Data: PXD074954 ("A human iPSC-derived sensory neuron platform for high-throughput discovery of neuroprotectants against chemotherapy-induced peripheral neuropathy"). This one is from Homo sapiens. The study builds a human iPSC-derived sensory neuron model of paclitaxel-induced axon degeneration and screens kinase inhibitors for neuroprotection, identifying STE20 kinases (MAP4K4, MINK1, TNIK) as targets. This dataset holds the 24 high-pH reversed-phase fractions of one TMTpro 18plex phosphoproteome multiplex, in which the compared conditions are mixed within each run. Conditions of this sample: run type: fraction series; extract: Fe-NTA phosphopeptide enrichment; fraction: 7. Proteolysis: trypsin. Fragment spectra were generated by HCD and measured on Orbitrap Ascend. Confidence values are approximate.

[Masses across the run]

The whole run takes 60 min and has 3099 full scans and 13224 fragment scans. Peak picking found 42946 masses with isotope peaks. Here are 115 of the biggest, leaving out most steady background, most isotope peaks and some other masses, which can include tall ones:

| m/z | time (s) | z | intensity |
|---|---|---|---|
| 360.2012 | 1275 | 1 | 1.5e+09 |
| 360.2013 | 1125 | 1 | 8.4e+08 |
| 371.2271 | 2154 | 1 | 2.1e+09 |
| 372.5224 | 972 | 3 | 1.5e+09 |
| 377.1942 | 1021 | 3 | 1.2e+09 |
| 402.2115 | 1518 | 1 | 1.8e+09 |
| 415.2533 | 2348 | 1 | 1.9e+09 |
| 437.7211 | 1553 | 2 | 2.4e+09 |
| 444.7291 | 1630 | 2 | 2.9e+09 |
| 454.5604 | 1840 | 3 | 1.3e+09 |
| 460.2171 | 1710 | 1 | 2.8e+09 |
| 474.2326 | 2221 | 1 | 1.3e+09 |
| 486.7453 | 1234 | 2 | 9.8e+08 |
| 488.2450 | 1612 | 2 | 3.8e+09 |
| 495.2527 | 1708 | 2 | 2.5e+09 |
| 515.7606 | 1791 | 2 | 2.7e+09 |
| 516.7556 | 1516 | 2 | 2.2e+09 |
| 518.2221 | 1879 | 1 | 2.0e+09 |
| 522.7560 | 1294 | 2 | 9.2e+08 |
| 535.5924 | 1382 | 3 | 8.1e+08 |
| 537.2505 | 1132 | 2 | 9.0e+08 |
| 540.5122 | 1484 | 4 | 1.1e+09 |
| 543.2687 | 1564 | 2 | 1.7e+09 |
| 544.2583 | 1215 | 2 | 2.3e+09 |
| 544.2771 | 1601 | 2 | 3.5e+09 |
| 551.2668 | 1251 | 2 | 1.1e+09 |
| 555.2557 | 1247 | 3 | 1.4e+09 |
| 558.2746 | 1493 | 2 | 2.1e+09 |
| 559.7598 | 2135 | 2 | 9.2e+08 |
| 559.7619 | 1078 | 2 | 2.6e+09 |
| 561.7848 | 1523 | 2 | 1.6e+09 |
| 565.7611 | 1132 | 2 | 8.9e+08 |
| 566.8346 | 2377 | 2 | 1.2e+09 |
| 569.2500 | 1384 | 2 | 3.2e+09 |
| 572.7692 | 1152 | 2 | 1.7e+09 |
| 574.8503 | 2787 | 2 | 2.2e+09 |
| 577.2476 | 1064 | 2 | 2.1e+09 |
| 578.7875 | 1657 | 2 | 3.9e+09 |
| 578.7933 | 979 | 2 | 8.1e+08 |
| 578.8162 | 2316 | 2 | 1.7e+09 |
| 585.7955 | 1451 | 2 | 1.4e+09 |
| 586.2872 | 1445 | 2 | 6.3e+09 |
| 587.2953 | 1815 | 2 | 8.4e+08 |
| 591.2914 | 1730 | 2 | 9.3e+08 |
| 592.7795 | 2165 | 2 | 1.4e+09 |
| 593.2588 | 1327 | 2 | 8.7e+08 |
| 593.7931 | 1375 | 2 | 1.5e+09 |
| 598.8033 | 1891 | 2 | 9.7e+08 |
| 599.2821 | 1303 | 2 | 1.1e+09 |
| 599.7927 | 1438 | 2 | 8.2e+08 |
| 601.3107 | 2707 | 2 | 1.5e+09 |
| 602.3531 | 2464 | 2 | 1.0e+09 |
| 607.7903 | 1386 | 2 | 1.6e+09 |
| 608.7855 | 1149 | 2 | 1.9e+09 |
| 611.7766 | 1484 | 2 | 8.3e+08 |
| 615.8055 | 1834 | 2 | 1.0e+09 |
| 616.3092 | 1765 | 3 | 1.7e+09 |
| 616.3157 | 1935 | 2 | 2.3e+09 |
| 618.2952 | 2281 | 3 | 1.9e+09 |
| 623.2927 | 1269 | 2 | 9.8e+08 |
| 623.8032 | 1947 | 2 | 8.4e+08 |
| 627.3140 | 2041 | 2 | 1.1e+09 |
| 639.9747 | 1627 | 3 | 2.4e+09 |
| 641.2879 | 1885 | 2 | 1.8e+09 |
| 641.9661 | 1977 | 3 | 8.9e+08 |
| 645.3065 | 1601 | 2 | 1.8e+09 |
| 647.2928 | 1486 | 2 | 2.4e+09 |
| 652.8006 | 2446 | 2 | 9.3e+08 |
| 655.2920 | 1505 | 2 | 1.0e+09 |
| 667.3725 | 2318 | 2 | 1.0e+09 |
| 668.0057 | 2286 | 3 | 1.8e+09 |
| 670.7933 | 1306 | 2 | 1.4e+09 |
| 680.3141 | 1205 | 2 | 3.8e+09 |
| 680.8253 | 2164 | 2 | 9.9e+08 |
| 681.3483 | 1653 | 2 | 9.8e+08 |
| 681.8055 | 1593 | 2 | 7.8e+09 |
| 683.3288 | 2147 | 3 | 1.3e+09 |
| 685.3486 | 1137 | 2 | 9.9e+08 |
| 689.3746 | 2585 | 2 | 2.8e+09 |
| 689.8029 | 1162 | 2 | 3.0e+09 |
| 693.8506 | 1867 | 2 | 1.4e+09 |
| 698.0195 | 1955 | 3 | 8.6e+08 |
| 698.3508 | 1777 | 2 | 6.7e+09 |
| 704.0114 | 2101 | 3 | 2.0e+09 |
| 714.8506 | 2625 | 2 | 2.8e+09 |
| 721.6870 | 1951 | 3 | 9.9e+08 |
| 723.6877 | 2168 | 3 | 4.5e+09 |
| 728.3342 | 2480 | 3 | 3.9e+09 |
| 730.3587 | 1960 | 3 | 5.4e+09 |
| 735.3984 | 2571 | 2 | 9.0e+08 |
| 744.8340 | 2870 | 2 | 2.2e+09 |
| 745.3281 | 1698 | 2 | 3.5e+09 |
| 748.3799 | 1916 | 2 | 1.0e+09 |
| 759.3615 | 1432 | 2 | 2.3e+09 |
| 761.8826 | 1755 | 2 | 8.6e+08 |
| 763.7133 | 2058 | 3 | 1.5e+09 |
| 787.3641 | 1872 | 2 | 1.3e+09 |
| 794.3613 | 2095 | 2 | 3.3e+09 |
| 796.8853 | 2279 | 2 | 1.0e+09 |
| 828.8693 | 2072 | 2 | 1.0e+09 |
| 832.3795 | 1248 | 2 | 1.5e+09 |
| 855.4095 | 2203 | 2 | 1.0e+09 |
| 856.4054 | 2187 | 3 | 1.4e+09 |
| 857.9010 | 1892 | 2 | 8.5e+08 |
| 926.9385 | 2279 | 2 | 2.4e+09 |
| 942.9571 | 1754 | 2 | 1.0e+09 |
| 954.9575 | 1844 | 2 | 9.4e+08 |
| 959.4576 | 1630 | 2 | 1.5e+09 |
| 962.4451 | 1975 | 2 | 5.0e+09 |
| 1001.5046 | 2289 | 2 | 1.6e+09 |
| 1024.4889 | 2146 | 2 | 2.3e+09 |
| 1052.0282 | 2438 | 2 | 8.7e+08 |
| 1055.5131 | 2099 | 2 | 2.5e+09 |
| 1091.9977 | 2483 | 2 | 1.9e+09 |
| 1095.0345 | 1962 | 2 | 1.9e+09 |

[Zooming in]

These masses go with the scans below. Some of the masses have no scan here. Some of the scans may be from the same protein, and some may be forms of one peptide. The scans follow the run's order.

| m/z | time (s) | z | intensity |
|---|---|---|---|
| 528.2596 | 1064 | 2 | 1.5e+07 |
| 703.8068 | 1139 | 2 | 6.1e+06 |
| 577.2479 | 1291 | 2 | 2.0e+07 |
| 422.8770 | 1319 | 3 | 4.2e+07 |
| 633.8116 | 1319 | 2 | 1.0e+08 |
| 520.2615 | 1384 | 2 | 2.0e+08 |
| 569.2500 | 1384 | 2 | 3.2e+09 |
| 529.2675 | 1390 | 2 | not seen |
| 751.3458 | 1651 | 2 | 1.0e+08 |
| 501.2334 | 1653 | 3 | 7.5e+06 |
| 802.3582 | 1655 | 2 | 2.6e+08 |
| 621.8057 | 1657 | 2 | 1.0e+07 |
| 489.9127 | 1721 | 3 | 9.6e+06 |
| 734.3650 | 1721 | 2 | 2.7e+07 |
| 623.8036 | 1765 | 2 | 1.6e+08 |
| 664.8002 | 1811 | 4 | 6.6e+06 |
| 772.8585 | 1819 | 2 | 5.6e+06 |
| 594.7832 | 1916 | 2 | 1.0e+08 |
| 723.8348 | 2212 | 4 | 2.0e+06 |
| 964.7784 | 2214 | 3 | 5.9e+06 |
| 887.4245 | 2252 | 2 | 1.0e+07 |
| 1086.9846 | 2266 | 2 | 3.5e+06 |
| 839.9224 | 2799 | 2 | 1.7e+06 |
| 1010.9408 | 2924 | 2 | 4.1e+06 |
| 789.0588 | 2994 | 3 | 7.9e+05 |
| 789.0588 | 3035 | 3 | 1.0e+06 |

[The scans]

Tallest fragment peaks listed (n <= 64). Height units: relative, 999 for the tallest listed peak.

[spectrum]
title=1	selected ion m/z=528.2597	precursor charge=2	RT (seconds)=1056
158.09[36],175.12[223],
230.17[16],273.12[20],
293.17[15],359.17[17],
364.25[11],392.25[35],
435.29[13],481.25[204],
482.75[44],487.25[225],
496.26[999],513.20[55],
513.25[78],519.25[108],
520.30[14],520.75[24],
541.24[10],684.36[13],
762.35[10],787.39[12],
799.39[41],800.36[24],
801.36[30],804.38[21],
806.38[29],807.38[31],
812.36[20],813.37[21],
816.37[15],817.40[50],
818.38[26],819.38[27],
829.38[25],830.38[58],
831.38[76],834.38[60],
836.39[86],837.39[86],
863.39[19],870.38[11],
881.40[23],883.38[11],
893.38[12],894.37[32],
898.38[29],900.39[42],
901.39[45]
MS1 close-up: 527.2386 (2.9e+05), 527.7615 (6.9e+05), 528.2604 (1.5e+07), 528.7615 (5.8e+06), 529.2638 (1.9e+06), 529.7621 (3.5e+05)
Proposed peptide: no confident match

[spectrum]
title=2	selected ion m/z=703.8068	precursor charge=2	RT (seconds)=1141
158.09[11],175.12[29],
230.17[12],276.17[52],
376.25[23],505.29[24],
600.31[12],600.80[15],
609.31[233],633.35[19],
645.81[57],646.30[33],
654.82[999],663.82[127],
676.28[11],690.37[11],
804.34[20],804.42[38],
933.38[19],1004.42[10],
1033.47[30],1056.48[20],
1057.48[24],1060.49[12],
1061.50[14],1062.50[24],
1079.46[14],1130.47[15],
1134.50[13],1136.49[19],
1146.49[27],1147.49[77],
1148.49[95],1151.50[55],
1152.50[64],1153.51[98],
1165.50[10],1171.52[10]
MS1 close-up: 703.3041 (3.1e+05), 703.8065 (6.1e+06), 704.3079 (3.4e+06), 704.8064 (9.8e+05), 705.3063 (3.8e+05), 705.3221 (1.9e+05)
Proposed peptide: (tmtpro)-AEQGNC(cam)S(ph)TR
Estimated probability: 0.99
Source protein: Pecanex-like protein 1 (PCNX1, Q96RV3)
Peaks accounted for:
* 158.09 = y1-NH3
* 175.12 = y1
* 276.17 = y2
* 376.25 = b1
* 505.29 = b2
* 633.35 = b3
* 654.82 = precursor-H3PO4^2+
* 676.28 = y6-H3PO4
* 690.37 = b4
* 804.34 = y7-H3PO4
* 804.42 = b5
* 933.38 = y8-H3PO4
* 1033.47 = b7-H3PO4

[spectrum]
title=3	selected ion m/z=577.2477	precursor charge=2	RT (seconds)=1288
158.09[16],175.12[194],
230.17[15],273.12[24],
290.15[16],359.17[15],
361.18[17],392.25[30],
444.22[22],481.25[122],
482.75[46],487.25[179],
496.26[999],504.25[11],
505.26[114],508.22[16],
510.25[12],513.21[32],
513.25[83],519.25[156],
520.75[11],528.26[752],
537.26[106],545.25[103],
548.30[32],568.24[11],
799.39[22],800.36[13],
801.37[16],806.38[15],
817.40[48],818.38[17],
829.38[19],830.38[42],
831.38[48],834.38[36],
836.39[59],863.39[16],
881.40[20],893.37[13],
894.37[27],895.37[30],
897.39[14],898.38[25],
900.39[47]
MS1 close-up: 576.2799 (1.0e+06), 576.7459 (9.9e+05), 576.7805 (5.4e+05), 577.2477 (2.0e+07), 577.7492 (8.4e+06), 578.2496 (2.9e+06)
Proposed peptide: (tmtpro)-SSS(ph)M(ox)ADR
Estimated probability: 0.50
Also possible: (tmtpro)-SS(ph)SM(ox)ADR 0.45
The peaks do not settle the modification site.
Source protein: BAG family molecular chaperone regulator 2 (BAG2, O95816)
Peaks accounted for, assuming the first:
* 158.09 = y1-NH3
* 175.12 = y1
* 273.12 = y2-NH3
* 290.15 = y2
* 361.18 = y3
* 392.25 = b1
* 444.22 = y4-CH4SO
* 508.22 = y4
* 528.26 = precursor-H3PO4^2+
* 545.25 = precursor-CH4SO^2+
* 548.30 = b3-H3PO4
* 568.24 = precursor-H2O^2+
* 881.40 = b6-H3PO4

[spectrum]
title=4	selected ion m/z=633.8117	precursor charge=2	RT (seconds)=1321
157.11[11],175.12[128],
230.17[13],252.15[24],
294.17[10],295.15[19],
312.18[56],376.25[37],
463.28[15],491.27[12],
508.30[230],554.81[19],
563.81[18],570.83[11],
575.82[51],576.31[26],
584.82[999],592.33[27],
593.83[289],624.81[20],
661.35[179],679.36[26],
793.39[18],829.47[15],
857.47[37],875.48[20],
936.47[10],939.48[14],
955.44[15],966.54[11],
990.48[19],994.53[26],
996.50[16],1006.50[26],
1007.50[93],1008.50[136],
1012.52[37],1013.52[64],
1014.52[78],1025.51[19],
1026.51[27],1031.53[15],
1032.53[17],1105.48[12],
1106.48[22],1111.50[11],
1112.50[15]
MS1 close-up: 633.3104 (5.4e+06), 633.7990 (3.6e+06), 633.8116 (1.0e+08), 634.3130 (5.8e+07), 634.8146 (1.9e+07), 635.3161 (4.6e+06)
Proposed peptide: (tmtpro)-ASES(ph)PVHR
Estimated probability: 0.99
Source protein: Polyisoprenoid diphosphate/phosphate phosphohydrolase PLPP6 (PLPP6, Q8IY26)
Peaks accounted for:
* 157.11 = y1-H2O
* 175.12 = y1
* 294.17 = y2-H2O
* 295.15 = y2-NH3
* 312.18 = y2
* 376.25 = b1
* 463.28 = b2
* 491.27 = y4-NH3
* 508.30 = y4
* 584.82 = precursor-H3PO4^2+
* 592.33 = b3
* 624.81 = precursor-H2O^2+
* 661.35 = b4-H3PO4
* 793.39 = y7-H3PO4
* 857.47 = b6-H3PO4
* 955.44 = b6
* 994.53 = b7-H3PO4

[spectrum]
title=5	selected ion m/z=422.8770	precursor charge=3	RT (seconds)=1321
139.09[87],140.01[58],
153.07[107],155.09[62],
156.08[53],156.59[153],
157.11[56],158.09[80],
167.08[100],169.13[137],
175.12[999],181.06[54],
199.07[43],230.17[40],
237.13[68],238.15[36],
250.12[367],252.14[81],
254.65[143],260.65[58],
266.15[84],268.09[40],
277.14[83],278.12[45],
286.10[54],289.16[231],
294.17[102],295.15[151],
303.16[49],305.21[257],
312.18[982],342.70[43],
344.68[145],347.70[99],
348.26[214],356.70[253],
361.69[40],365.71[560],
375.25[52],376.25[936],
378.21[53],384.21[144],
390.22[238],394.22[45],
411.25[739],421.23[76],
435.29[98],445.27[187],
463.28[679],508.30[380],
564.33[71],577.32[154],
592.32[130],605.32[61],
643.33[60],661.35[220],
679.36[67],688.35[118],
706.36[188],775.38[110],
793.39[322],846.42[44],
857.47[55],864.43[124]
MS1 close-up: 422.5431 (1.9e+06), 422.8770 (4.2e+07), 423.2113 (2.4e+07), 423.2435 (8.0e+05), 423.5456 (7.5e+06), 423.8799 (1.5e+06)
The same neutral mass as scan 4, at another charge and at about the same time. The peaks in common include scan 4's b1, b2, b3, y1, y2 and y4.
Proposed peptide: (tmtpro)-ASES(ph)PVHR
Estimated probability: 0.99
Source protein: Polyisoprenoid diphosphate/phosphate phosphohydrolase PLPP6 (PLPP6, Q8IY26)
Peaks accounted for:
* 156.59 = y2^2+
* 157.11 = y1-H2O
* 158.09 = y1-NH3
* 175.12 = y1
* 237.13 = VH internal
* 254.65 = y4^2+
* 289.16 = y5-H3PO4^2+
* 294.17 = y2-H2O
* 295.15 = y2-NH3
* 305.21 = intact tag
* 312.18 = y2
* 348.26 = a1
* 376.25 = b1
* 390.22 = precursor-H3PO4^3+
* 394.22 = y3-NH3
* 411.25 = y3
* 435.29 = a2
* 445.27 = b2-H2O
* 463.28 = b2
* 508.30 = y4
* 564.33 = a3
* 577.32 = y5-H3PO4
* 592.32 = b3
* 661.35 = b4-H3PO4
* 706.36 = y6-H3PO4
* 793.39 = y7-H3PO4
* 857.47 = b6-H3PO4

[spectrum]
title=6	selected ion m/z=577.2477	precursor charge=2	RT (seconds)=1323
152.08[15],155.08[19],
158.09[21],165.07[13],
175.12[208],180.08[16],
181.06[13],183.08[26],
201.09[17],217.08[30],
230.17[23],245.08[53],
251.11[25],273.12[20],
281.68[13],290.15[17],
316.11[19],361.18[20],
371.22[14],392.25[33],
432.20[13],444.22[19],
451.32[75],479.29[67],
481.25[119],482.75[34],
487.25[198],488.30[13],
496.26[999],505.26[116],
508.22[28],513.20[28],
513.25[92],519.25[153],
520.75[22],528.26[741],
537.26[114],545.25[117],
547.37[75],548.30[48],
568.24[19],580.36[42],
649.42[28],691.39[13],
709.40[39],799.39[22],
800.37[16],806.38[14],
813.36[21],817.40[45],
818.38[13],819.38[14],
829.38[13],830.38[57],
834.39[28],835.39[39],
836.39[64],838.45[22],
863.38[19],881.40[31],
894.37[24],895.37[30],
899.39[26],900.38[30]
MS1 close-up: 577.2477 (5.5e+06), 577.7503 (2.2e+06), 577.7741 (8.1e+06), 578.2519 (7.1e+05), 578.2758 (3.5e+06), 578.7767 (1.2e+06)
Proposed peptide: (tmtpro)-SSS(ph)M(ox)ADR
Estimated probability: 0.50
Also possible: (tmtpro)-SS(ph)SM(ox)ADR 0.45
The peaks do not settle the modification site.
Source protein: BAG family molecular chaperone regulator 2 (BAG2, O95816)
Peaks accounted for, assuming the first:
* 158.09 = y1-NH3
* 175.12 = y1
* 273.12 = y2-NH3
* 290.15 = y2
* 361.18 = y3
* 392.25 = b1
* 444.22 = y4-CH4SO
* 508.22 = y4
* 528.26 = precursor-H3PO4^2+
* 545.25 = precursor-CH4SO^2+
* 548.30 = b3-H3PO4
* 568.24 = precursor-H2O^2+
* 881.40 = b6-H3PO4

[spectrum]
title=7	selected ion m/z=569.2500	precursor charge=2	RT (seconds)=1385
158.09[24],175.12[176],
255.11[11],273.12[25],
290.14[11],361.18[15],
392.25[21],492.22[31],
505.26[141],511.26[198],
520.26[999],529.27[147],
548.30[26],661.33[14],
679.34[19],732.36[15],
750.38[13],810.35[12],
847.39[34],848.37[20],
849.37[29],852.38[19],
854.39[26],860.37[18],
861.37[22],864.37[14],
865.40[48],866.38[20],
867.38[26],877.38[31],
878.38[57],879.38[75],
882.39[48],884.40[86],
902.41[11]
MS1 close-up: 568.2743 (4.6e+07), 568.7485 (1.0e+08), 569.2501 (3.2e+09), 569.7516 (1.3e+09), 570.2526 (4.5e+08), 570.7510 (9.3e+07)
Proposed peptide: (tmtpro)-SSS(ph)MADR
Estimated probability: 0.50
Also possible: (tmtpro)-SS(ph)SMADR 0.45
The peaks do not settle the modification site.
Source protein: BAG family molecular chaperone regulator 2 (BAG2, O95816)
Peaks accounted for, assuming the first:
* 158.09 = y1-NH3
* 175.12 = y1
* 273.12 = y2-NH3
* 290.14 = y2
* 361.18 = y3
* 392.25 = b1
* 492.22 = y4
* 520.26 = precursor-H3PO4^2+
* 548.30 = b3-H3PO4
* 679.34 = b4-H3PO4
* 750.38 = b5-H3PO4
* 865.40 = b6-H3PO4

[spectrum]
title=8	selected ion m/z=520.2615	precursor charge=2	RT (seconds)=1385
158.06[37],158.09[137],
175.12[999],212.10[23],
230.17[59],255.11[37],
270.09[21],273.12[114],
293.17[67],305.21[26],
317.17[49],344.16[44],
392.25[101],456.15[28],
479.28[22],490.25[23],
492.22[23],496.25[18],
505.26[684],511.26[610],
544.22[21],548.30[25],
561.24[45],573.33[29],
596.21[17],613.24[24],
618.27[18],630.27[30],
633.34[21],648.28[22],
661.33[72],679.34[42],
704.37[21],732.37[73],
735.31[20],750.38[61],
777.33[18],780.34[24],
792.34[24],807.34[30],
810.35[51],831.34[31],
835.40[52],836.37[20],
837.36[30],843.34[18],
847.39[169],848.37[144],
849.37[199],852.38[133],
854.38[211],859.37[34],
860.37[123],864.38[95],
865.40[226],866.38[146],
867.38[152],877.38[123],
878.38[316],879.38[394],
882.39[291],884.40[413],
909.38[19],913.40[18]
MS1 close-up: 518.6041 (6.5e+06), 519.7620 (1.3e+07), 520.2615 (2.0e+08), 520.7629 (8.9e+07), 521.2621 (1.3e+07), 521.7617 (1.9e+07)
Proposed peptide: (tmtpro)-SSS(-h2o)MADR
Estimated probability: 0.90
Source protein: BAG family molecular chaperone regulator 2 (BAG2, O95816)
Peaks accounted for:
* 158.09 = y1-NH3
* 175.12 = y1
* 273.12 = y2-NH3
* 305.21 = intact tag
* 344.16 = y3-NH3
* 392.25 = b1
* 479.28 = b2
* 492.22 = y4
* 511.26 = precursor-H2O^2+
* 544.22 = y5-NH3
* 548.30 = b3
* 561.24 = y5
* 630.27 = y6-H2O
* 648.28 = y6
* 661.33 = b4-H2O
* 679.34 = b4
* 732.37 = b5-H2O
* 750.38 = b5
* 847.39 = b6-H2O
* 865.40 = b6

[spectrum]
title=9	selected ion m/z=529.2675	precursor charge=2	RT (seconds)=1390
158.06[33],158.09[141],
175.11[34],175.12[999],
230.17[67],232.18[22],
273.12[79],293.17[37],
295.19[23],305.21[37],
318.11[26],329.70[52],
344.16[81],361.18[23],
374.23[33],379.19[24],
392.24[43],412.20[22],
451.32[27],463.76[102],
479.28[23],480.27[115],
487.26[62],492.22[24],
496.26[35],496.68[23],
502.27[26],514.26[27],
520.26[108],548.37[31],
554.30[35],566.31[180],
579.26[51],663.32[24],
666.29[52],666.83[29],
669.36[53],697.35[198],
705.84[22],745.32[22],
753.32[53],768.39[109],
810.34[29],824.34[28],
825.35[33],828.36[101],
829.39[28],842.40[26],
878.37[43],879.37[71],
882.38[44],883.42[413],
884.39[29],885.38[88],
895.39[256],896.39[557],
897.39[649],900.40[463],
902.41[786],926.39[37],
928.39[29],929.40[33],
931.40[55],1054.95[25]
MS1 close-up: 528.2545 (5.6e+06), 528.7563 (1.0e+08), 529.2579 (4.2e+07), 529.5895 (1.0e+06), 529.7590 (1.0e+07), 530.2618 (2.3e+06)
Relative to scan 8, this peptide measures about 18.01 Da heavier. Shared peaks include scan 8's b1, b2, y1 and y4. Shifted by that mass: that scan's b3 to 566.31, b4 to 697.35, b5 to 768.39, b6 to 883.42, y5 to 579.26.
Proposed peptide: (tmtpro)-SSSMADR
Estimated probability: 0.99
Source protein: BAG family molecular chaperone regulator 2 (BAG2, O95816)
Peaks accounted for:
* 158.09 = y1-NH3
* 175.12 = y1
* 273.12 = y2-NH3
* 305.21 = intact tag
* 318.11 = MAD internal
* 344.16 = y3-NH3
* 361.18 = y3
* 392.24 = b1
* 479.28 = b2
* 492.22 = y4
* 520.26 = precursor-H2O^2+
* 566.31 = b3
* 579.26 = y5
* 666.29 = y6
* 669.36 = a4
* 697.35 = b4
* 768.39 = b5
* 883.42 = b6

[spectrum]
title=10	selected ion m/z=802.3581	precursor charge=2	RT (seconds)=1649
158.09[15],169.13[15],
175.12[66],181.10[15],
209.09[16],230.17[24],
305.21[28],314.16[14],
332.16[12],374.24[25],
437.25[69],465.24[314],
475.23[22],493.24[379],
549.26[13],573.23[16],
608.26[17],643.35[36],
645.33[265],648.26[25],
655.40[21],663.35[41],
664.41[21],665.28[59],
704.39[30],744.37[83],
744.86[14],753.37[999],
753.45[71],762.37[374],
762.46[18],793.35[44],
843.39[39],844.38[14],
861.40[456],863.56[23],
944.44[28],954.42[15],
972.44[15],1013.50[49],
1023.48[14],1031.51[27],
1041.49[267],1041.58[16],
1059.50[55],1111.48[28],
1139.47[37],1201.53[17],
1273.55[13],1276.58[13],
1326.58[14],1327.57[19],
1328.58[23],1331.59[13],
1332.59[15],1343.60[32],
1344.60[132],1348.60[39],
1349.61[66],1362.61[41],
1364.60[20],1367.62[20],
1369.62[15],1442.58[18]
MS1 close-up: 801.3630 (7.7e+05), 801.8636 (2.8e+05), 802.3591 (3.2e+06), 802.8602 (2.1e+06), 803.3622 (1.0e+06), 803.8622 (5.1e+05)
Proposed peptide: (tmtpro)-C(cam)PT(ph)PVGDGSSSR
Estimated probability: 0.99
Source protein: Transcription factor Gibbin (AHDC1, Q5TGY3)
Peaks accounted for:
* 158.09 = y1-NH3
* 175.12 = y1
* 305.21 = intact tag
* 332.16 = y3-NH3
* 437.25 = a1
* 465.24 = b1
* 475.23 = y5-H2O
* 493.24 = y5
* 608.26 = y6
* 645.33 = b3-H3PO4
* 648.26 = y7-NH3
* 665.28 = y7
* 753.37 = precursor-H3PO4^2+
* 793.35 = precursor-H2O^2+
* 843.39 = y9-H2O
* 844.38 = y9-NH3
* 861.40 = y9
* 944.44 = y10-H3PO4
* 1013.50 = b7-H3PO4
* 1041.49 = y11-H3PO4
* 1111.48 = b7
* 1139.47 = y11

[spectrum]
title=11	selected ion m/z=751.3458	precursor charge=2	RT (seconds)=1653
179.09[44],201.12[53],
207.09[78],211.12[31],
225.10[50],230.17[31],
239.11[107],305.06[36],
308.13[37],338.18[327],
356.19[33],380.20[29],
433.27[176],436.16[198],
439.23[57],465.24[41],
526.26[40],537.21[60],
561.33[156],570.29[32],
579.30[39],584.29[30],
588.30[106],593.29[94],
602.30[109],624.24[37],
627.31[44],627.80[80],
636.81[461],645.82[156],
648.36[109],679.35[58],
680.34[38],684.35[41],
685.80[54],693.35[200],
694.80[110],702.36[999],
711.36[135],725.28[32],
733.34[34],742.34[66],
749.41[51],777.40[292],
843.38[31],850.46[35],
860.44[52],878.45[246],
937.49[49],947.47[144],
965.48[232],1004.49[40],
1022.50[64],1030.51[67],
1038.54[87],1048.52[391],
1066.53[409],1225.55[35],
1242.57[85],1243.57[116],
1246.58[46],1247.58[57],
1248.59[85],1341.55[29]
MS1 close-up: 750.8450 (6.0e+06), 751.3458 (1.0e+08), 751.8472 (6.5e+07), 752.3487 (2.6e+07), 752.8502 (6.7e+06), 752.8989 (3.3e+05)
Proposed peptide: (tmtpro)-QQSETSTHS(ph)I
Estimated probability: 0.95
Source protein: Ras GTPase-activating protein 3 (RASA3, Q14644)
Peaks accounted for:
* 201.12 = y2-H3PO4
* 211.12 = TH-CO internal
* 239.11 = TH internal
* 305.06 = HS(ph) internal
* 338.18 = y3-H3PO4
* 433.27 = b1
* 436.16 = y3
* 439.23 = y4-H3PO4
* 526.26 = y5-H3PO4
* 537.21 = y4
* 561.33 = b2
* 593.29 = b8-H2O^2+
* 602.30 = b8^2+
* 624.24 = y5
* 627.31 = y6-H3PO4
* 636.81 = b9-H3PO4^2+
* 648.36 = b3
* 685.80 = b9^2+
* 702.36 = precursor-H3PO4^2+
* 725.28 = y6
* 742.34 = precursor-H2O^2+
* 749.41 = a4
* 777.40 = b4
* 843.38 = y8-H3PO4
* 850.46 = a5
* 860.44 = b5-H2O
* 878.45 = b5
* 937.49 = a6
* 947.47 = b6-H2O
* 965.48 = b6
* 1038.54 = a7
* 1048.52 = b7-H2O
* 1066.53 = b7

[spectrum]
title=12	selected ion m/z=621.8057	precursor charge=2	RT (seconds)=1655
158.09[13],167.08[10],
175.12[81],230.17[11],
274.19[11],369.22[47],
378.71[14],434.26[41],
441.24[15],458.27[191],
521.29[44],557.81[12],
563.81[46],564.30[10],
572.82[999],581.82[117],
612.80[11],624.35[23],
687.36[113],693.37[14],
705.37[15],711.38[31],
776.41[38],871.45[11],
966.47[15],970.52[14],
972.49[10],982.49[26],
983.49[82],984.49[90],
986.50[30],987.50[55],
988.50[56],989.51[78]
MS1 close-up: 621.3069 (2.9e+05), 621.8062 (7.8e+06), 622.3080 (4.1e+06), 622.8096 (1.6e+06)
Proposed peptide: (tmtpro)-ESPS(ph)PSVR
Estimated probability: 0.98
Source protein: Coiled-coil and C2 domain-containing protein 1B (CC2D1B, Q5T0F9)
Peaks accounted for:
* 158.09 = y1-NH3
* 175.12 = y1
* 274.19 = y2
* 434.26 = b1
* 441.24 = y4-NH3
* 458.27 = y4
* 521.29 = b2
* 572.82 = precursor-H3PO4^2+
* 612.80 = precursor-H2O^2+
* 624.35 = y6-H3PO4
* 687.36 = b4-H3PO4
* 711.38 = y7-H3PO4
* 871.45 = b6-H3PO4
* 970.52 = b7-H3PO4

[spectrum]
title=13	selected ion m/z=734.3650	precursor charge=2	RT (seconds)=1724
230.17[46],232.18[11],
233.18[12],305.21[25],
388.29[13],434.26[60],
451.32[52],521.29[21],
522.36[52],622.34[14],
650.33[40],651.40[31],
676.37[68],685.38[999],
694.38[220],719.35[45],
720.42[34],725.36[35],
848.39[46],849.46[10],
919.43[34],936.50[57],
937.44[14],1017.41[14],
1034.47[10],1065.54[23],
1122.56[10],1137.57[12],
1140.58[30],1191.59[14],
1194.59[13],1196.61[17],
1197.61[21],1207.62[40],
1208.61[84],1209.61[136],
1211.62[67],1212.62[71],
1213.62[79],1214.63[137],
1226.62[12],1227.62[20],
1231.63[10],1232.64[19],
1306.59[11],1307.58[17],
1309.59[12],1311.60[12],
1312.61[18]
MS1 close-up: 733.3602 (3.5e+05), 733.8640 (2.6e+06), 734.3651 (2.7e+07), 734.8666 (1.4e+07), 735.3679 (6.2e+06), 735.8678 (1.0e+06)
Proposed peptide: (tmtpro)-ESES(ph)EAK(tmtpro)
Estimated probability: 0.99
Source protein: Phosphatidate cytidylyltransferase 2 (CDS2, O95674) (or a close relative)
Peaks accounted for:
* 305.21 = intact tag
* 434.26 = b1
* 451.32 = y1
* 521.29 = b2
* 522.36 = y2
* 622.34 = a3
* 650.33 = b3
* 651.40 = y3
* 685.38 = precursor-H3PO4^2+
* 719.35 = b4-H3PO4
* 720.42 = y4-H3PO4
* 725.36 = precursor-H2O^2+
* 848.39 = b5-H3PO4
* 849.46 = y5-H3PO4
* 919.43 = b6-H3PO4
* 936.50 = y6-H3PO4
* 1017.41 = b6
* 1034.47 = y6

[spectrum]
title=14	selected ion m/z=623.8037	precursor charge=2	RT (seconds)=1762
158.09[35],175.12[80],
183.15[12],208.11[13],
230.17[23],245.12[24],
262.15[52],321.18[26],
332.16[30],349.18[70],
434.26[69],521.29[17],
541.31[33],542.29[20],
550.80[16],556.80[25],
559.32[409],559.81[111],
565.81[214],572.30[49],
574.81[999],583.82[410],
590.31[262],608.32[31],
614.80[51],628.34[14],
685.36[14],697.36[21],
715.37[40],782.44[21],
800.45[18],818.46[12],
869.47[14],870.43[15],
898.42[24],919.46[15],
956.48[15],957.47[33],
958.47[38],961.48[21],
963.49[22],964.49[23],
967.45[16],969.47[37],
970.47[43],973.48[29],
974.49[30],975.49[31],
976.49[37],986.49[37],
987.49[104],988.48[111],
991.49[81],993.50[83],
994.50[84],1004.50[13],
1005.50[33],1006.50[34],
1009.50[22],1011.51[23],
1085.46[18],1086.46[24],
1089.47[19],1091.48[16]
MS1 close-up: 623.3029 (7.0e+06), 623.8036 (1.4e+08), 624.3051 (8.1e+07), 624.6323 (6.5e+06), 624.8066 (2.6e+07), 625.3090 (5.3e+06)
Proposed peptide: (tmtpro)-ESS(ph)PLSSR
Estimated probability: 0.99
Source protein: Phosphatidate phosphatase LPIN1 (LPIN1, Q14693)
Peaks accounted for:
* 158.09 = y1-NH3
* 175.12 = y1
* 245.12 = y2-NH3
* 262.15 = y2
* 332.16 = y3-NH3
* 349.18 = y3
* 434.26 = b1
* 521.29 = b2
* 541.31 = y5-H2O
* 542.29 = y5-NH3
* 559.32 = y5
* 574.81 = precursor-H3PO4^2+
* 590.31 = b3-H3PO4
* 614.80 = precursor-H2O^2+
* 628.34 = y6-H3PO4
* 715.37 = y7-H3PO4
* 800.45 = b5-H3PO4
* 870.43 = a5
* 898.42 = b5
* 967.45 = b6-H2O

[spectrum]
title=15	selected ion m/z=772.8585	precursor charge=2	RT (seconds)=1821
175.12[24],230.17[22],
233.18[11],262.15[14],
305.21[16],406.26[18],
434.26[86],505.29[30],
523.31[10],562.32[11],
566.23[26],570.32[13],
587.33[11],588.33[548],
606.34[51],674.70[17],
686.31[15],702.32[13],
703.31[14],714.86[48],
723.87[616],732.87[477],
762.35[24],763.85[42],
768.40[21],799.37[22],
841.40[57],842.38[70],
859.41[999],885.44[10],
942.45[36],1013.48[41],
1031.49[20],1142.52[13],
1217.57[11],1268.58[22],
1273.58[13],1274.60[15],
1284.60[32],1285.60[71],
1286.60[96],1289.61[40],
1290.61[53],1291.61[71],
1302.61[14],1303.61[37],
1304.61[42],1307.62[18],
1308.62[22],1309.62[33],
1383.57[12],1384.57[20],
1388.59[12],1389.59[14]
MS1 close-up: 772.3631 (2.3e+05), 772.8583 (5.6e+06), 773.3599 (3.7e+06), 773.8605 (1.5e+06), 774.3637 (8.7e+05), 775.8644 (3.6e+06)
Proposed peptide: (tmtpro)-EAT(ph)PPVGC(cam)SSR
Estimated probability: 0.99
Source protein: Pecanex-like protein 1 (PCNX1, Q96RV3)
Peaks accounted for:
* 175.12 = y1
* 262.15 = y2
* 305.21 = intact tag
* 406.26 = a1
* 434.26 = b1
* 505.29 = b2
* 566.23 = y5
* 588.33 = b3-H3PO4
* 686.31 = b3
* 723.87 = precursor-H3PO4^2+
* 762.35 = y7
* 763.85 = precursor-H2O^2+
* 841.40 = y8-H2O
* 842.38 = y8-NH3
* 859.41 = y8
* 942.45 = y9-H3PO4
* 1013.48 = y10-H3PO4

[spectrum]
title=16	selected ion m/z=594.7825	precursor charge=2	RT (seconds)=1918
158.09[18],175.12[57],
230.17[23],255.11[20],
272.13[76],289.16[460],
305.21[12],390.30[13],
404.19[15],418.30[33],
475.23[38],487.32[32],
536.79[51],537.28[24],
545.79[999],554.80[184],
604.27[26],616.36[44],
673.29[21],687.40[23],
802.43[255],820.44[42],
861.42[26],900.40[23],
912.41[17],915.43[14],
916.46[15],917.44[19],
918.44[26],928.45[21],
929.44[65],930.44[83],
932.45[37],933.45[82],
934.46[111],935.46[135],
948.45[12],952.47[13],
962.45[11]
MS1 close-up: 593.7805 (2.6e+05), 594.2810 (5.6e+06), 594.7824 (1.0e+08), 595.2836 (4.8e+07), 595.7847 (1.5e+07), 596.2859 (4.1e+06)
Proposed peptide: (tmtpro)-LS(ph)EADNR
Estimated probability: 0.99
Source protein: Translocon-associated protein subunit gamma (SSR3, Q9UNL2)
Peaks accounted for:
* 158.09 = y1-NH3
* 175.12 = y1
* 272.13 = y2-NH3
* 289.16 = y2
* 305.21 = intact tag
* 390.30 = a1
* 404.19 = y3
* 418.30 = b1
* 475.23 = y4
* 487.32 = b2-H3PO4
* 545.79 = precursor-H3PO4^2+
* 604.27 = y5
* 616.36 = b3-H3PO4
* 673.29 = y6-H3PO4
* 687.40 = b4-H3PO4
* 802.43 = b5-H3PO4
* 900.40 = b5
* 916.46 = b6-H3PO4

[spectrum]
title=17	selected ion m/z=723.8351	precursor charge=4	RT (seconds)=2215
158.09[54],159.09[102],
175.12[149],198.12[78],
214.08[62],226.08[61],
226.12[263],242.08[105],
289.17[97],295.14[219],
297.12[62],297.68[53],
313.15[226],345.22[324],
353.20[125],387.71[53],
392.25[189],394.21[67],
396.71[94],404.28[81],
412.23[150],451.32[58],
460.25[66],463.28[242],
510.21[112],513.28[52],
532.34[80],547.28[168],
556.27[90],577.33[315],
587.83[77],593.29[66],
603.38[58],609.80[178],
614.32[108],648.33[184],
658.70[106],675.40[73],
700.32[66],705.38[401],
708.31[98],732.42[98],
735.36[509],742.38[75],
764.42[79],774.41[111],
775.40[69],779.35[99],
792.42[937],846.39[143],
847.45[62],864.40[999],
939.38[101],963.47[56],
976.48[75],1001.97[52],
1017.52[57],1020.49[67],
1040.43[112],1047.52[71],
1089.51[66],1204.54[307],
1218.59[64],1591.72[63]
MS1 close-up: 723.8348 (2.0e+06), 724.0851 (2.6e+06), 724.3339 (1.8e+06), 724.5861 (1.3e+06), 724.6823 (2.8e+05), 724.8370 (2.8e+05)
Proposed peptide: (tmtpro)-SANQSPQSVGSSGVDS(ph)GVESTSDGLR
Estimated probability: 0.85
Also possible: (tmtpro)-SANQSPQSVGSS(ph)GVDSGVESTSDGLR 0.05; (tmtpro)-SANQSPQSVGS(ph)SGVDSGVESTSDGLR 0.05
The peaks do not settle the modification site.
Source protein: Phosphatidate phosphatase LPIN1 (LPIN1, Q14693)
Peaks accounted for, assuming the first:
* 158.09 = y1-NH3
* 175.12 = y1
* 198.12 = PQ-CO internal
* 226.12 = PQ internal
* 295.14 = QSP-H2O internal
* 313.15 = QSP internal
* 345.22 = y3
* 392.25 = b1
* 460.25 = y4
* 463.28 = b2
* 547.28 = y5
* 556.27 = PQSVGS internal
* 577.33 = b3
* 648.33 = y6
* 705.38 = b4
* 735.36 = y7
* 764.42 = a5
* 774.41 = b5-H2O
* 775.40 = b5-NH3
* 792.42 = b5
* 846.39 = y8-H2O
* 864.40 = y8
* 963.47 = y9
* 1001.97 = y21-H3PO4^2+
* 1017.52 = b7
* 1020.49 = y10
* 1089.51 = y11-H3PO4
* 1204.54 = y12-H3PO4
* 1591.72 = y17-H3PO4

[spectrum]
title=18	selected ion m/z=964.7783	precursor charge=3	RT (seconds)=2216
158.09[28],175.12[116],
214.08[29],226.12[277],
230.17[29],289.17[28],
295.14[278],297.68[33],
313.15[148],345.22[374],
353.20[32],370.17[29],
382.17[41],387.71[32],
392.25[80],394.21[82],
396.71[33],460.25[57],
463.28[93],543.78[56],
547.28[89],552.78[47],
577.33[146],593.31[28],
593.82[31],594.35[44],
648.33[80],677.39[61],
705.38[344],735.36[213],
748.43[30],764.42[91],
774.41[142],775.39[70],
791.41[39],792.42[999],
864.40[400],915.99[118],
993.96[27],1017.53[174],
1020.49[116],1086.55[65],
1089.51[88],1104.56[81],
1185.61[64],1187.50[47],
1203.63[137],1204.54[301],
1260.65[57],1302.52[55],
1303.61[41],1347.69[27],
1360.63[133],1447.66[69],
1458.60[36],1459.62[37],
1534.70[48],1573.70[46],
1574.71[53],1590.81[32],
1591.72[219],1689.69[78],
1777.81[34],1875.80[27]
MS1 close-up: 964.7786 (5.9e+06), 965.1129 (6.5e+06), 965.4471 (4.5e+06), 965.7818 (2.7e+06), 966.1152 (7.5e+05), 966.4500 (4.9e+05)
The same neutral mass as scan 17, in a different charge state and at about the same time. The peaks in common include that scan's y1, y3, y4, y5, y6, y7, y8 and y10.
Proposed peptide: (tmtpro)-SANQSPQSVGSSGVDS(ph)GVESTSDGLR
Estimated probability: 0.99
Source protein: Phosphatidate phosphatase LPIN1 (LPIN1, Q14693)
Peaks accounted for:
* 158.09 = y1-NH3
* 175.12 = y1
* 226.12 = PQ internal
* 295.14 = QSP-H2O internal
* 313.15 = QSP internal
* 345.22 = y3
* 392.25 = b1
* 460.25 = y4
* 463.28 = b2
* 547.28 = y5
* 577.33 = b3
* 648.33 = y6
* 677.39 = a4
* 705.38 = b4
* 735.36 = y7
* 764.42 = a5
* 774.41 = b5-H2O
* 775.39 = b5-NH3
* 792.42 = b5
* 864.40 = y8
* 1017.53 = b7
* 1020.49 = y10
* 1086.55 = b8-H2O
* 1089.51 = y11-H3PO4
* 1104.56 = b8
* 1185.61 = b9-H2O
* 1187.50 = y11
* 1203.63 = b9
* 1204.54 = y12-H3PO4
* 1260.65 = b10
* 1302.52 = y12
* 1303.61 = y13-H3PO4
* 1347.69 = b11
* 1360.63 = y14-H3PO4
* 1447.66 = y15-H3PO4
* 1458.60 = y14
* 1459.62 = y14 iso1
* 1534.70 = y16-H3PO4
* 1590.81 = b14
* 1591.72 = y17-H3PO4
* 1689.69 = y17
* 1777.81 = y19-H3PO4
* 1875.80 = y19

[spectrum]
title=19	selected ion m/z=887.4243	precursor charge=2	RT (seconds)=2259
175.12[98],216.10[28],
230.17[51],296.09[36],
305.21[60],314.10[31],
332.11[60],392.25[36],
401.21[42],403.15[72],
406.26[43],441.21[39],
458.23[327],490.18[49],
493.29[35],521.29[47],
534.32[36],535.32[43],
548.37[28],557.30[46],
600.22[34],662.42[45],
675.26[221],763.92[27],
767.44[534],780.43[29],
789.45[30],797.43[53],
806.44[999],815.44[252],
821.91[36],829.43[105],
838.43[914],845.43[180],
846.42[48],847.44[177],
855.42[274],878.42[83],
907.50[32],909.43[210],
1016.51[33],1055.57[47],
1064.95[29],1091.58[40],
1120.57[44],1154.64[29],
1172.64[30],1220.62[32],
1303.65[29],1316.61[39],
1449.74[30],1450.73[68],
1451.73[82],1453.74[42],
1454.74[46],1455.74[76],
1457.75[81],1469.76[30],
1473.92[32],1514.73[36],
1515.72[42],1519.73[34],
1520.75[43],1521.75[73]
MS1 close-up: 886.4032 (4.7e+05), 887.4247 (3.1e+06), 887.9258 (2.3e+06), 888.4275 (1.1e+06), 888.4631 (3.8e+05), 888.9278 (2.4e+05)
Proposed peptide: (tmtpro)-SEM(ox)TAS(ph)PLVGPER
Estimated probability: 0.95
Source protein: Serine/threonine-protein kinase MARK1 (MARK1, Q9P0L2)
Peaks accounted for:
* 175.12 = y1
* 305.21 = intact tag
* 392.25 = b1
* 401.21 = y3
* 441.21 = y4-NH3
* 458.23 = y4
* 493.29 = a2
* 521.29 = b2
* 557.30 = y5
* 767.44 = y7
* 838.43 = precursor-H3PO4^2+
* 855.42 = precursor-CH4SO^2+
* 878.42 = precursor-H2O^2+
* 907.50 = y9-H3PO4
* 909.43 = b6-H3PO4
* 1316.61 = b9

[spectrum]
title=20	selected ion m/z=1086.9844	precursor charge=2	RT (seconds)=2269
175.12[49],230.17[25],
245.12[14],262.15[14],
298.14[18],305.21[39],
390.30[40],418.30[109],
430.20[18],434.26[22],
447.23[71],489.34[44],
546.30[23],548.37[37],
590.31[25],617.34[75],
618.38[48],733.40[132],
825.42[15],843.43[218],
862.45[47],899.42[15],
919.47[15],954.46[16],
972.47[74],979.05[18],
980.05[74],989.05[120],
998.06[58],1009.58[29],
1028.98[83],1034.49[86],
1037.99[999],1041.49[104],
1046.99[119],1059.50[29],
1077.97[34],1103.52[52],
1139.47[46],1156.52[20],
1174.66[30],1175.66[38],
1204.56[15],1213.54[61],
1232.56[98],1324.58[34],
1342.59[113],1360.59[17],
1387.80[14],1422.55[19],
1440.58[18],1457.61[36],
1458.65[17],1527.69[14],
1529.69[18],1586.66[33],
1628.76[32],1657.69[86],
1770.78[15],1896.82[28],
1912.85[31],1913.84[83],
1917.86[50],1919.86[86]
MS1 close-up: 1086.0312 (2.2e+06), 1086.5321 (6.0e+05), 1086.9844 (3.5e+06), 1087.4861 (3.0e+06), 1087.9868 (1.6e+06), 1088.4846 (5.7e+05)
Proposed peptide: (tmtpro)-LAEDEGDS(ph)EPEAVGQSR
Estimated probability: 0.99
Source protein: Tyrosine-protein kinase BAZ1B (BAZ1B, Q9UIG0)
Peaks accounted for:
* 175.12 = y1
* 245.12 = y2-NH3
* 262.15 = y2
* 298.14 = PEA internal
* 305.21 = intact tag
* 390.30 = a1
* 418.30 = b1
* 430.20 = y4-NH3
* 447.23 = y4
* 489.34 = b2
* 546.30 = y5
* 617.34 = y6
* 618.38 = b3
* 733.40 = b4
* 825.42 = y8-H2O
* 843.43 = y8
* 862.45 = b5
* 919.47 = b6
* 954.46 = y9-H2O
* 972.47 = y9
* 1034.49 = b7
* 1037.99 = precursor-H3PO4^2+
* 1041.49 = y10-H3PO4
* 1077.97 = precursor-H2O^2+
* 1103.52 = b8-H3PO4
* 1139.47 = y10
* 1156.52 = y11-H3PO4
* 1213.54 = y12-H3PO4
* 1232.56 = b9-H3PO4
* 1342.59 = y13-H3PO4
* 1422.55 = y13-H2O
* 1457.61 = y14-H3PO4
* 1458.65 = b11-H3PO4
* 1529.69 = b12-H3PO4
* 1586.66 = y15-H3PO4
* 1628.76 = b13-H3PO4
* 1657.69 = y16-H3PO4

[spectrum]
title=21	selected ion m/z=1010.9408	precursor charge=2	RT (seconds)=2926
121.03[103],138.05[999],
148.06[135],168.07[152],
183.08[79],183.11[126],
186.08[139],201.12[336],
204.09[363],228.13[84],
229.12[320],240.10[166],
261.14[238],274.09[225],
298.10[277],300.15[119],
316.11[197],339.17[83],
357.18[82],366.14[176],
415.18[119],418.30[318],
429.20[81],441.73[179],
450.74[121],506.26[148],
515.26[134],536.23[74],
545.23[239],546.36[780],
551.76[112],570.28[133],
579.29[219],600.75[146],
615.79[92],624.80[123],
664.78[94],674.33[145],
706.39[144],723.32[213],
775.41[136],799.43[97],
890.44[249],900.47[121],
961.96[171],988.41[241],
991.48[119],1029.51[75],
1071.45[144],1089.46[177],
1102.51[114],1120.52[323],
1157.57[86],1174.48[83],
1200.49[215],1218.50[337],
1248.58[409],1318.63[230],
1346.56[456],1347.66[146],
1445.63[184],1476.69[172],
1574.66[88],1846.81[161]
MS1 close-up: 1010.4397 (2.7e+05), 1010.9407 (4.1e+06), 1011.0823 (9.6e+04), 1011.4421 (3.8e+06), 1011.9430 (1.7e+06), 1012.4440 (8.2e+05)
Proposed peptide: (tmtpro)-LQC(cam)S(ph)DTEQVEADLE
Estimated probability: 0.99
Source protein: Monoacylglycerol lipase ABHD2 (ABHD2, P08910)
Peaks accounted for:
* 148.06 = y1
* 201.12 = VE-CO internal
* 228.13 = QV internal
* 229.12 = VE internal
* 261.14 = y2
* 298.10 = EAD-H2O internal
* 300.15 = VEA internal
* 316.11 = EAD internal
* 339.17 = EQV-H2O internal
* 357.18 = EQV internal
* 415.18 = VEAD internal
* 418.30 = b1
* 429.20 = y4-H2O
* 546.36 = b2
* 706.39 = b3
* 775.41 = b4-H3PO4
* 890.44 = b5-H3PO4
* 961.96 = precursor-H3PO4^2+
* 988.41 = b5
* 991.48 = b6-H3PO4
* 1071.45 = b6-H2O
* 1089.46 = b6
* 1120.52 = b7-H3PO4
* 1200.49 = b7-H2O
* 1218.50 = b7
* 1248.58 = b8-H3PO4
* 1346.56 = b8
* 1347.66 = b9-H3PO4
* 1445.63 = b9
* 1476.69 = b10-H3PO4
* 1574.66 = b10

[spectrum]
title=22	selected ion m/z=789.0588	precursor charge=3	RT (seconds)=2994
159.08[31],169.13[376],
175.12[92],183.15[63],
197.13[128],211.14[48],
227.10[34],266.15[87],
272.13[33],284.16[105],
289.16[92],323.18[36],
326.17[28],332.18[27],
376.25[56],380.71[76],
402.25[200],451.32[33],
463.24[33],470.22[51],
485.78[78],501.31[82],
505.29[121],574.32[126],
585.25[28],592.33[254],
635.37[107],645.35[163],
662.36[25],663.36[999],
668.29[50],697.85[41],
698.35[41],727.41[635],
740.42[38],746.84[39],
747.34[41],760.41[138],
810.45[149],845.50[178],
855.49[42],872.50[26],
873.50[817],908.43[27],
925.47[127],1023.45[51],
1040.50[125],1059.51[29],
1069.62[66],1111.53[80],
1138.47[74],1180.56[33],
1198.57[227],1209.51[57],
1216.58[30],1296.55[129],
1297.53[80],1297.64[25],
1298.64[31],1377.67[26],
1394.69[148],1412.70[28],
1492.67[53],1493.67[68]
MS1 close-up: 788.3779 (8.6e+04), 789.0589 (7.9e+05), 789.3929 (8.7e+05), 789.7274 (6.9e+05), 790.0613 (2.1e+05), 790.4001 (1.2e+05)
Proposed peptide: (tmtpro)-AESAPLPVSADDT(ph)PEVLNR
Estimated probability: 0.99
Source protein: Phosphatidate cytidylyltransferase 2 (CDS2, O95674)
Peaks accounted for:
* 159.08 = SA internal
* 169.13 = PV-CO internal
* 175.12 = y1
* 183.15 = PL-CO internal
* 197.13 = PV internal
* 211.14 = PL internal
* 227.10 = PE internal
* 266.15 = PVS-H2O internal
* 272.13 = y2-NH3
* 284.16 = PVS internal
* 289.16 = y2
* 326.17 = PEV internal
* 376.25 = b1
* 402.25 = y3
* 463.24 = y8-H3PO4^2+
* 470.22 = PVSAD internal
* 501.31 = y4
* 505.29 = b2
* 574.32 = b3-H2O
* 585.25 = PVSADD internal
* 592.33 = b3
* 635.37 = a4
* 645.35 = b4-H2O
* 663.36 = b4
* 697.85 = y13-H3PO4^2+
* 698.35 = y13-H3PO4^2+ iso1
* 727.41 = y6
* 746.84 = y13^2+
* 747.34 = y13^2+ iso1
* 760.41 = b5
* 810.45 = y7-H3PO4
* 845.50 = a6
* 855.49 = b6-H2O
* 873.50 = b6
* 908.43 = y7
* 925.47 = y8-H3PO4
* 1023.45 = y8
* 1040.50 = y9-H3PO4
* 1069.62 = b8
* 1111.53 = y10-H3PO4
* 1138.47 = y9
* 1198.57 = y11-H3PO4
* 1209.51 = y10
* 1296.55 = y11
* 1297.64 = y12-H3PO4
* 1298.64 = y12-H3PO4 iso1
* 1394.69 = y13-H3PO4
* 1492.67 = y13
* 1493.67 = y13 iso1

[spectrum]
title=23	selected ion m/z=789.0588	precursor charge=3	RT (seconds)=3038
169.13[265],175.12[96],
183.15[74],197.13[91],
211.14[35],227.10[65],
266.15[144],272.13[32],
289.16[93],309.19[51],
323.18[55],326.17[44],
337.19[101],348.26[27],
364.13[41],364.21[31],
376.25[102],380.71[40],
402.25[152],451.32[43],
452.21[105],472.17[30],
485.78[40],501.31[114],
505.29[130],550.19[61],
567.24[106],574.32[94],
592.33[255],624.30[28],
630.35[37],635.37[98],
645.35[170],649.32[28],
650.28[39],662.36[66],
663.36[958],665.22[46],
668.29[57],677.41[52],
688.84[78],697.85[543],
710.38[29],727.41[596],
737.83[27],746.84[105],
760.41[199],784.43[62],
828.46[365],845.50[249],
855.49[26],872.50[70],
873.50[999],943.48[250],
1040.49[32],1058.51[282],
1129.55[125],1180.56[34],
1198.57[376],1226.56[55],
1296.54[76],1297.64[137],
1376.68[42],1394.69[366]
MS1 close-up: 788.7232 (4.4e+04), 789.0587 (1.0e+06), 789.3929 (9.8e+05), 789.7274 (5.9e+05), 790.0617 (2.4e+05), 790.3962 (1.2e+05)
The same precursor as scan 22. A modification may sit on another residue here, which would move the fragments between the two sites. Recurring here: that scan's b6, y1, y2, y3, y4, y6, y11 and y13^2+.
Proposed peptide: (tmtpro)-AESAPLPVS(ph)ADDTPEVLNR
Estimated probability: 0.99
Source protein: Phosphatidate cytidylyltransferase 2 (CDS2, O95674)
Peaks accounted for:
* 169.13 = PV-CO internal
* 175.12 = y1
* 183.15 = PL-CO internal
* 197.13 = PV internal
* 211.14 = PL internal
* 227.10 = PE internal
* 272.13 = y2-NH3
* 289.16 = y2
* 326.17 = PEV internal
* 348.26 = a1
* 364.13 = PVS(ph) internal
* 364.21 = y6^2+
* 376.25 = b1
* 402.25 = y3
* 501.31 = y4
* 505.29 = b2
* 550.19 = PVS(ph)AD internal
* 574.32 = b3-H2O
* 592.33 = b3
* 630.35 = y5
* 635.37 = a4
* 645.35 = b4-H2O
* 649.32 = y12-H3PO4^2+
* 663.36 = b4
* 665.22 = PVS(ph)ADD internal
* 697.85 = y13-H3PO4^2+
* 710.38 = y6-NH3
* 727.41 = y6
* 737.83 = y13-H2O^2+
* 746.84 = y13^2+
* 760.41 = b5
* 828.46 = y7
* 845.50 = a6
* 855.49 = b6-H2O
* 873.50 = b6
* 943.48 = y8
* 1040.49 = y9-H2O
* 1058.51 = y9
* 1129.55 = y10
* 1198.57 = y11-H3PO4
* 1296.54 = y11
* 1297.64 = y12-H3PO4
* 1394.69 = y13-H3PO4

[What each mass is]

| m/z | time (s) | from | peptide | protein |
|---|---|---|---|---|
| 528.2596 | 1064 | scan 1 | unknown | - |
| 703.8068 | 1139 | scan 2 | (tmtpro)-AEQGNC(cam)S(ph)TR | PCNX1 |
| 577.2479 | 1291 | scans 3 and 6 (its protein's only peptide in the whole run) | (tmtpro)-SSS(ph)M(ox)ADR (site uncertain) | BAG2 (rests on one peptide) |
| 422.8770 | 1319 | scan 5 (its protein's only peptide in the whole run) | (tmtpro)-ASES(ph)PVHR | PLPP6 (rests on one peptide) |
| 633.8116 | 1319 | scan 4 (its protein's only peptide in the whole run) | (tmtpro)-ASES(ph)PVHR | PLPP6 (rests on one peptide) |
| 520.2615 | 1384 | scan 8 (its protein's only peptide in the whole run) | (tmtpro)-SSS(-h2o)MADR | BAG2 (rests on one peptide) |
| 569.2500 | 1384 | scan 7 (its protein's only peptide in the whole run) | (tmtpro)-SSS(ph)MADR (site uncertain) | BAG2 (rests on one peptide) |
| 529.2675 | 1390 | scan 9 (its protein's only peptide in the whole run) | (tmtpro)-SSSMADR | BAG2 (rests on one peptide) |
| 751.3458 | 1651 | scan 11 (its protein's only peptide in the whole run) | (tmtpro)-QQSETSTHS(ph)I | RASA3 (rests on one peptide) |
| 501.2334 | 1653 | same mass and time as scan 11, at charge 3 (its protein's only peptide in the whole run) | (tmtpro)-QQSETSTHS(ph)I | RASA3 (rests on one peptide) |
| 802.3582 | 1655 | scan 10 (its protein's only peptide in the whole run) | (tmtpro)-C(cam)PT(ph)PVGDGSSSR | AHDC1 (rests on one peptide) |
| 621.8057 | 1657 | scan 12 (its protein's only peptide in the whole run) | (tmtpro)-ESPS(ph)PSVR | CC2D1B (rests on one peptide) |
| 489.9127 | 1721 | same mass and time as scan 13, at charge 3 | (tmtpro)-ESES(ph)EAK(tmtpro) | CDS2 (or a close relative) |
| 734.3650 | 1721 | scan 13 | (tmtpro)-ESES(ph)EAK(tmtpro) | CDS2 (or a close relative) |
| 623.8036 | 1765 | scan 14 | (tmtpro)-ESS(ph)PLSSR | LPIN1 |
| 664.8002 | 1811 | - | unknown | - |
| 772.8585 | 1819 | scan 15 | (tmtpro)-EAT(ph)PPVGC(cam)SSR | PCNX1 |
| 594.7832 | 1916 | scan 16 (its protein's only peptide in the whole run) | (tmtpro)-LS(ph)EADNR | SSR3 (rests on one peptide) |
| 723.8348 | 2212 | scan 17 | (tmtpro)-SANQSPQSVGSSGVDS(ph)GVESTSDGLR (site uncertain) | LPIN1 |
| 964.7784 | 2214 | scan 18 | (tmtpro)-SANQSPQSVGSSGVDS(ph)GVESTSDGLR | LPIN1 |
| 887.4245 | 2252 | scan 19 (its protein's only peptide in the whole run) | (tmtpro)-SEM(ox)TAS(ph)PLVGPER | MARK1 (rests on one peptide) |
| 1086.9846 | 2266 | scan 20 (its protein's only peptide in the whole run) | (tmtpro)-LAEDEGDS(ph)EPEAVGQSR | BAZ1B (rests on one peptide) |
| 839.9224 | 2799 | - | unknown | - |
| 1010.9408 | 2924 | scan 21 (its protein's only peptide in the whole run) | (tmtpro)-LQC(cam)S(ph)DTEQVEADLE | ABHD2 (rests on one peptide) |
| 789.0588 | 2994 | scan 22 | (tmtpro)-AESAPLPVSADDT(ph)PEVLNR | CDS2 |
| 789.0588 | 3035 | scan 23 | (tmtpro)-AESAPLPVS(ph)ADDTPEVLNR | CDS2 |

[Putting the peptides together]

- Scans 2 and 15: 2 peptides of Pecanex-like protein 1 (PCNX1, Q96RV3). These scans cover residues 105-113 and 135-145 of its 2341 residues.
- Scans 13, 22 and 23: 2 peptides of Phosphatidate cytidylyltransferase 2 (CDS2, O95674). These scans cover residues 20-26 and 39-57 of its 445 residues. 1 of the peptides could also come from a close relative.
- Scans 14, 17 and 18: 2 peptides of Phosphatidate phosphatase LPIN1 (LPIN1, Q14693). These scans cover residues 292-299 and 434-459 of its 890 residues.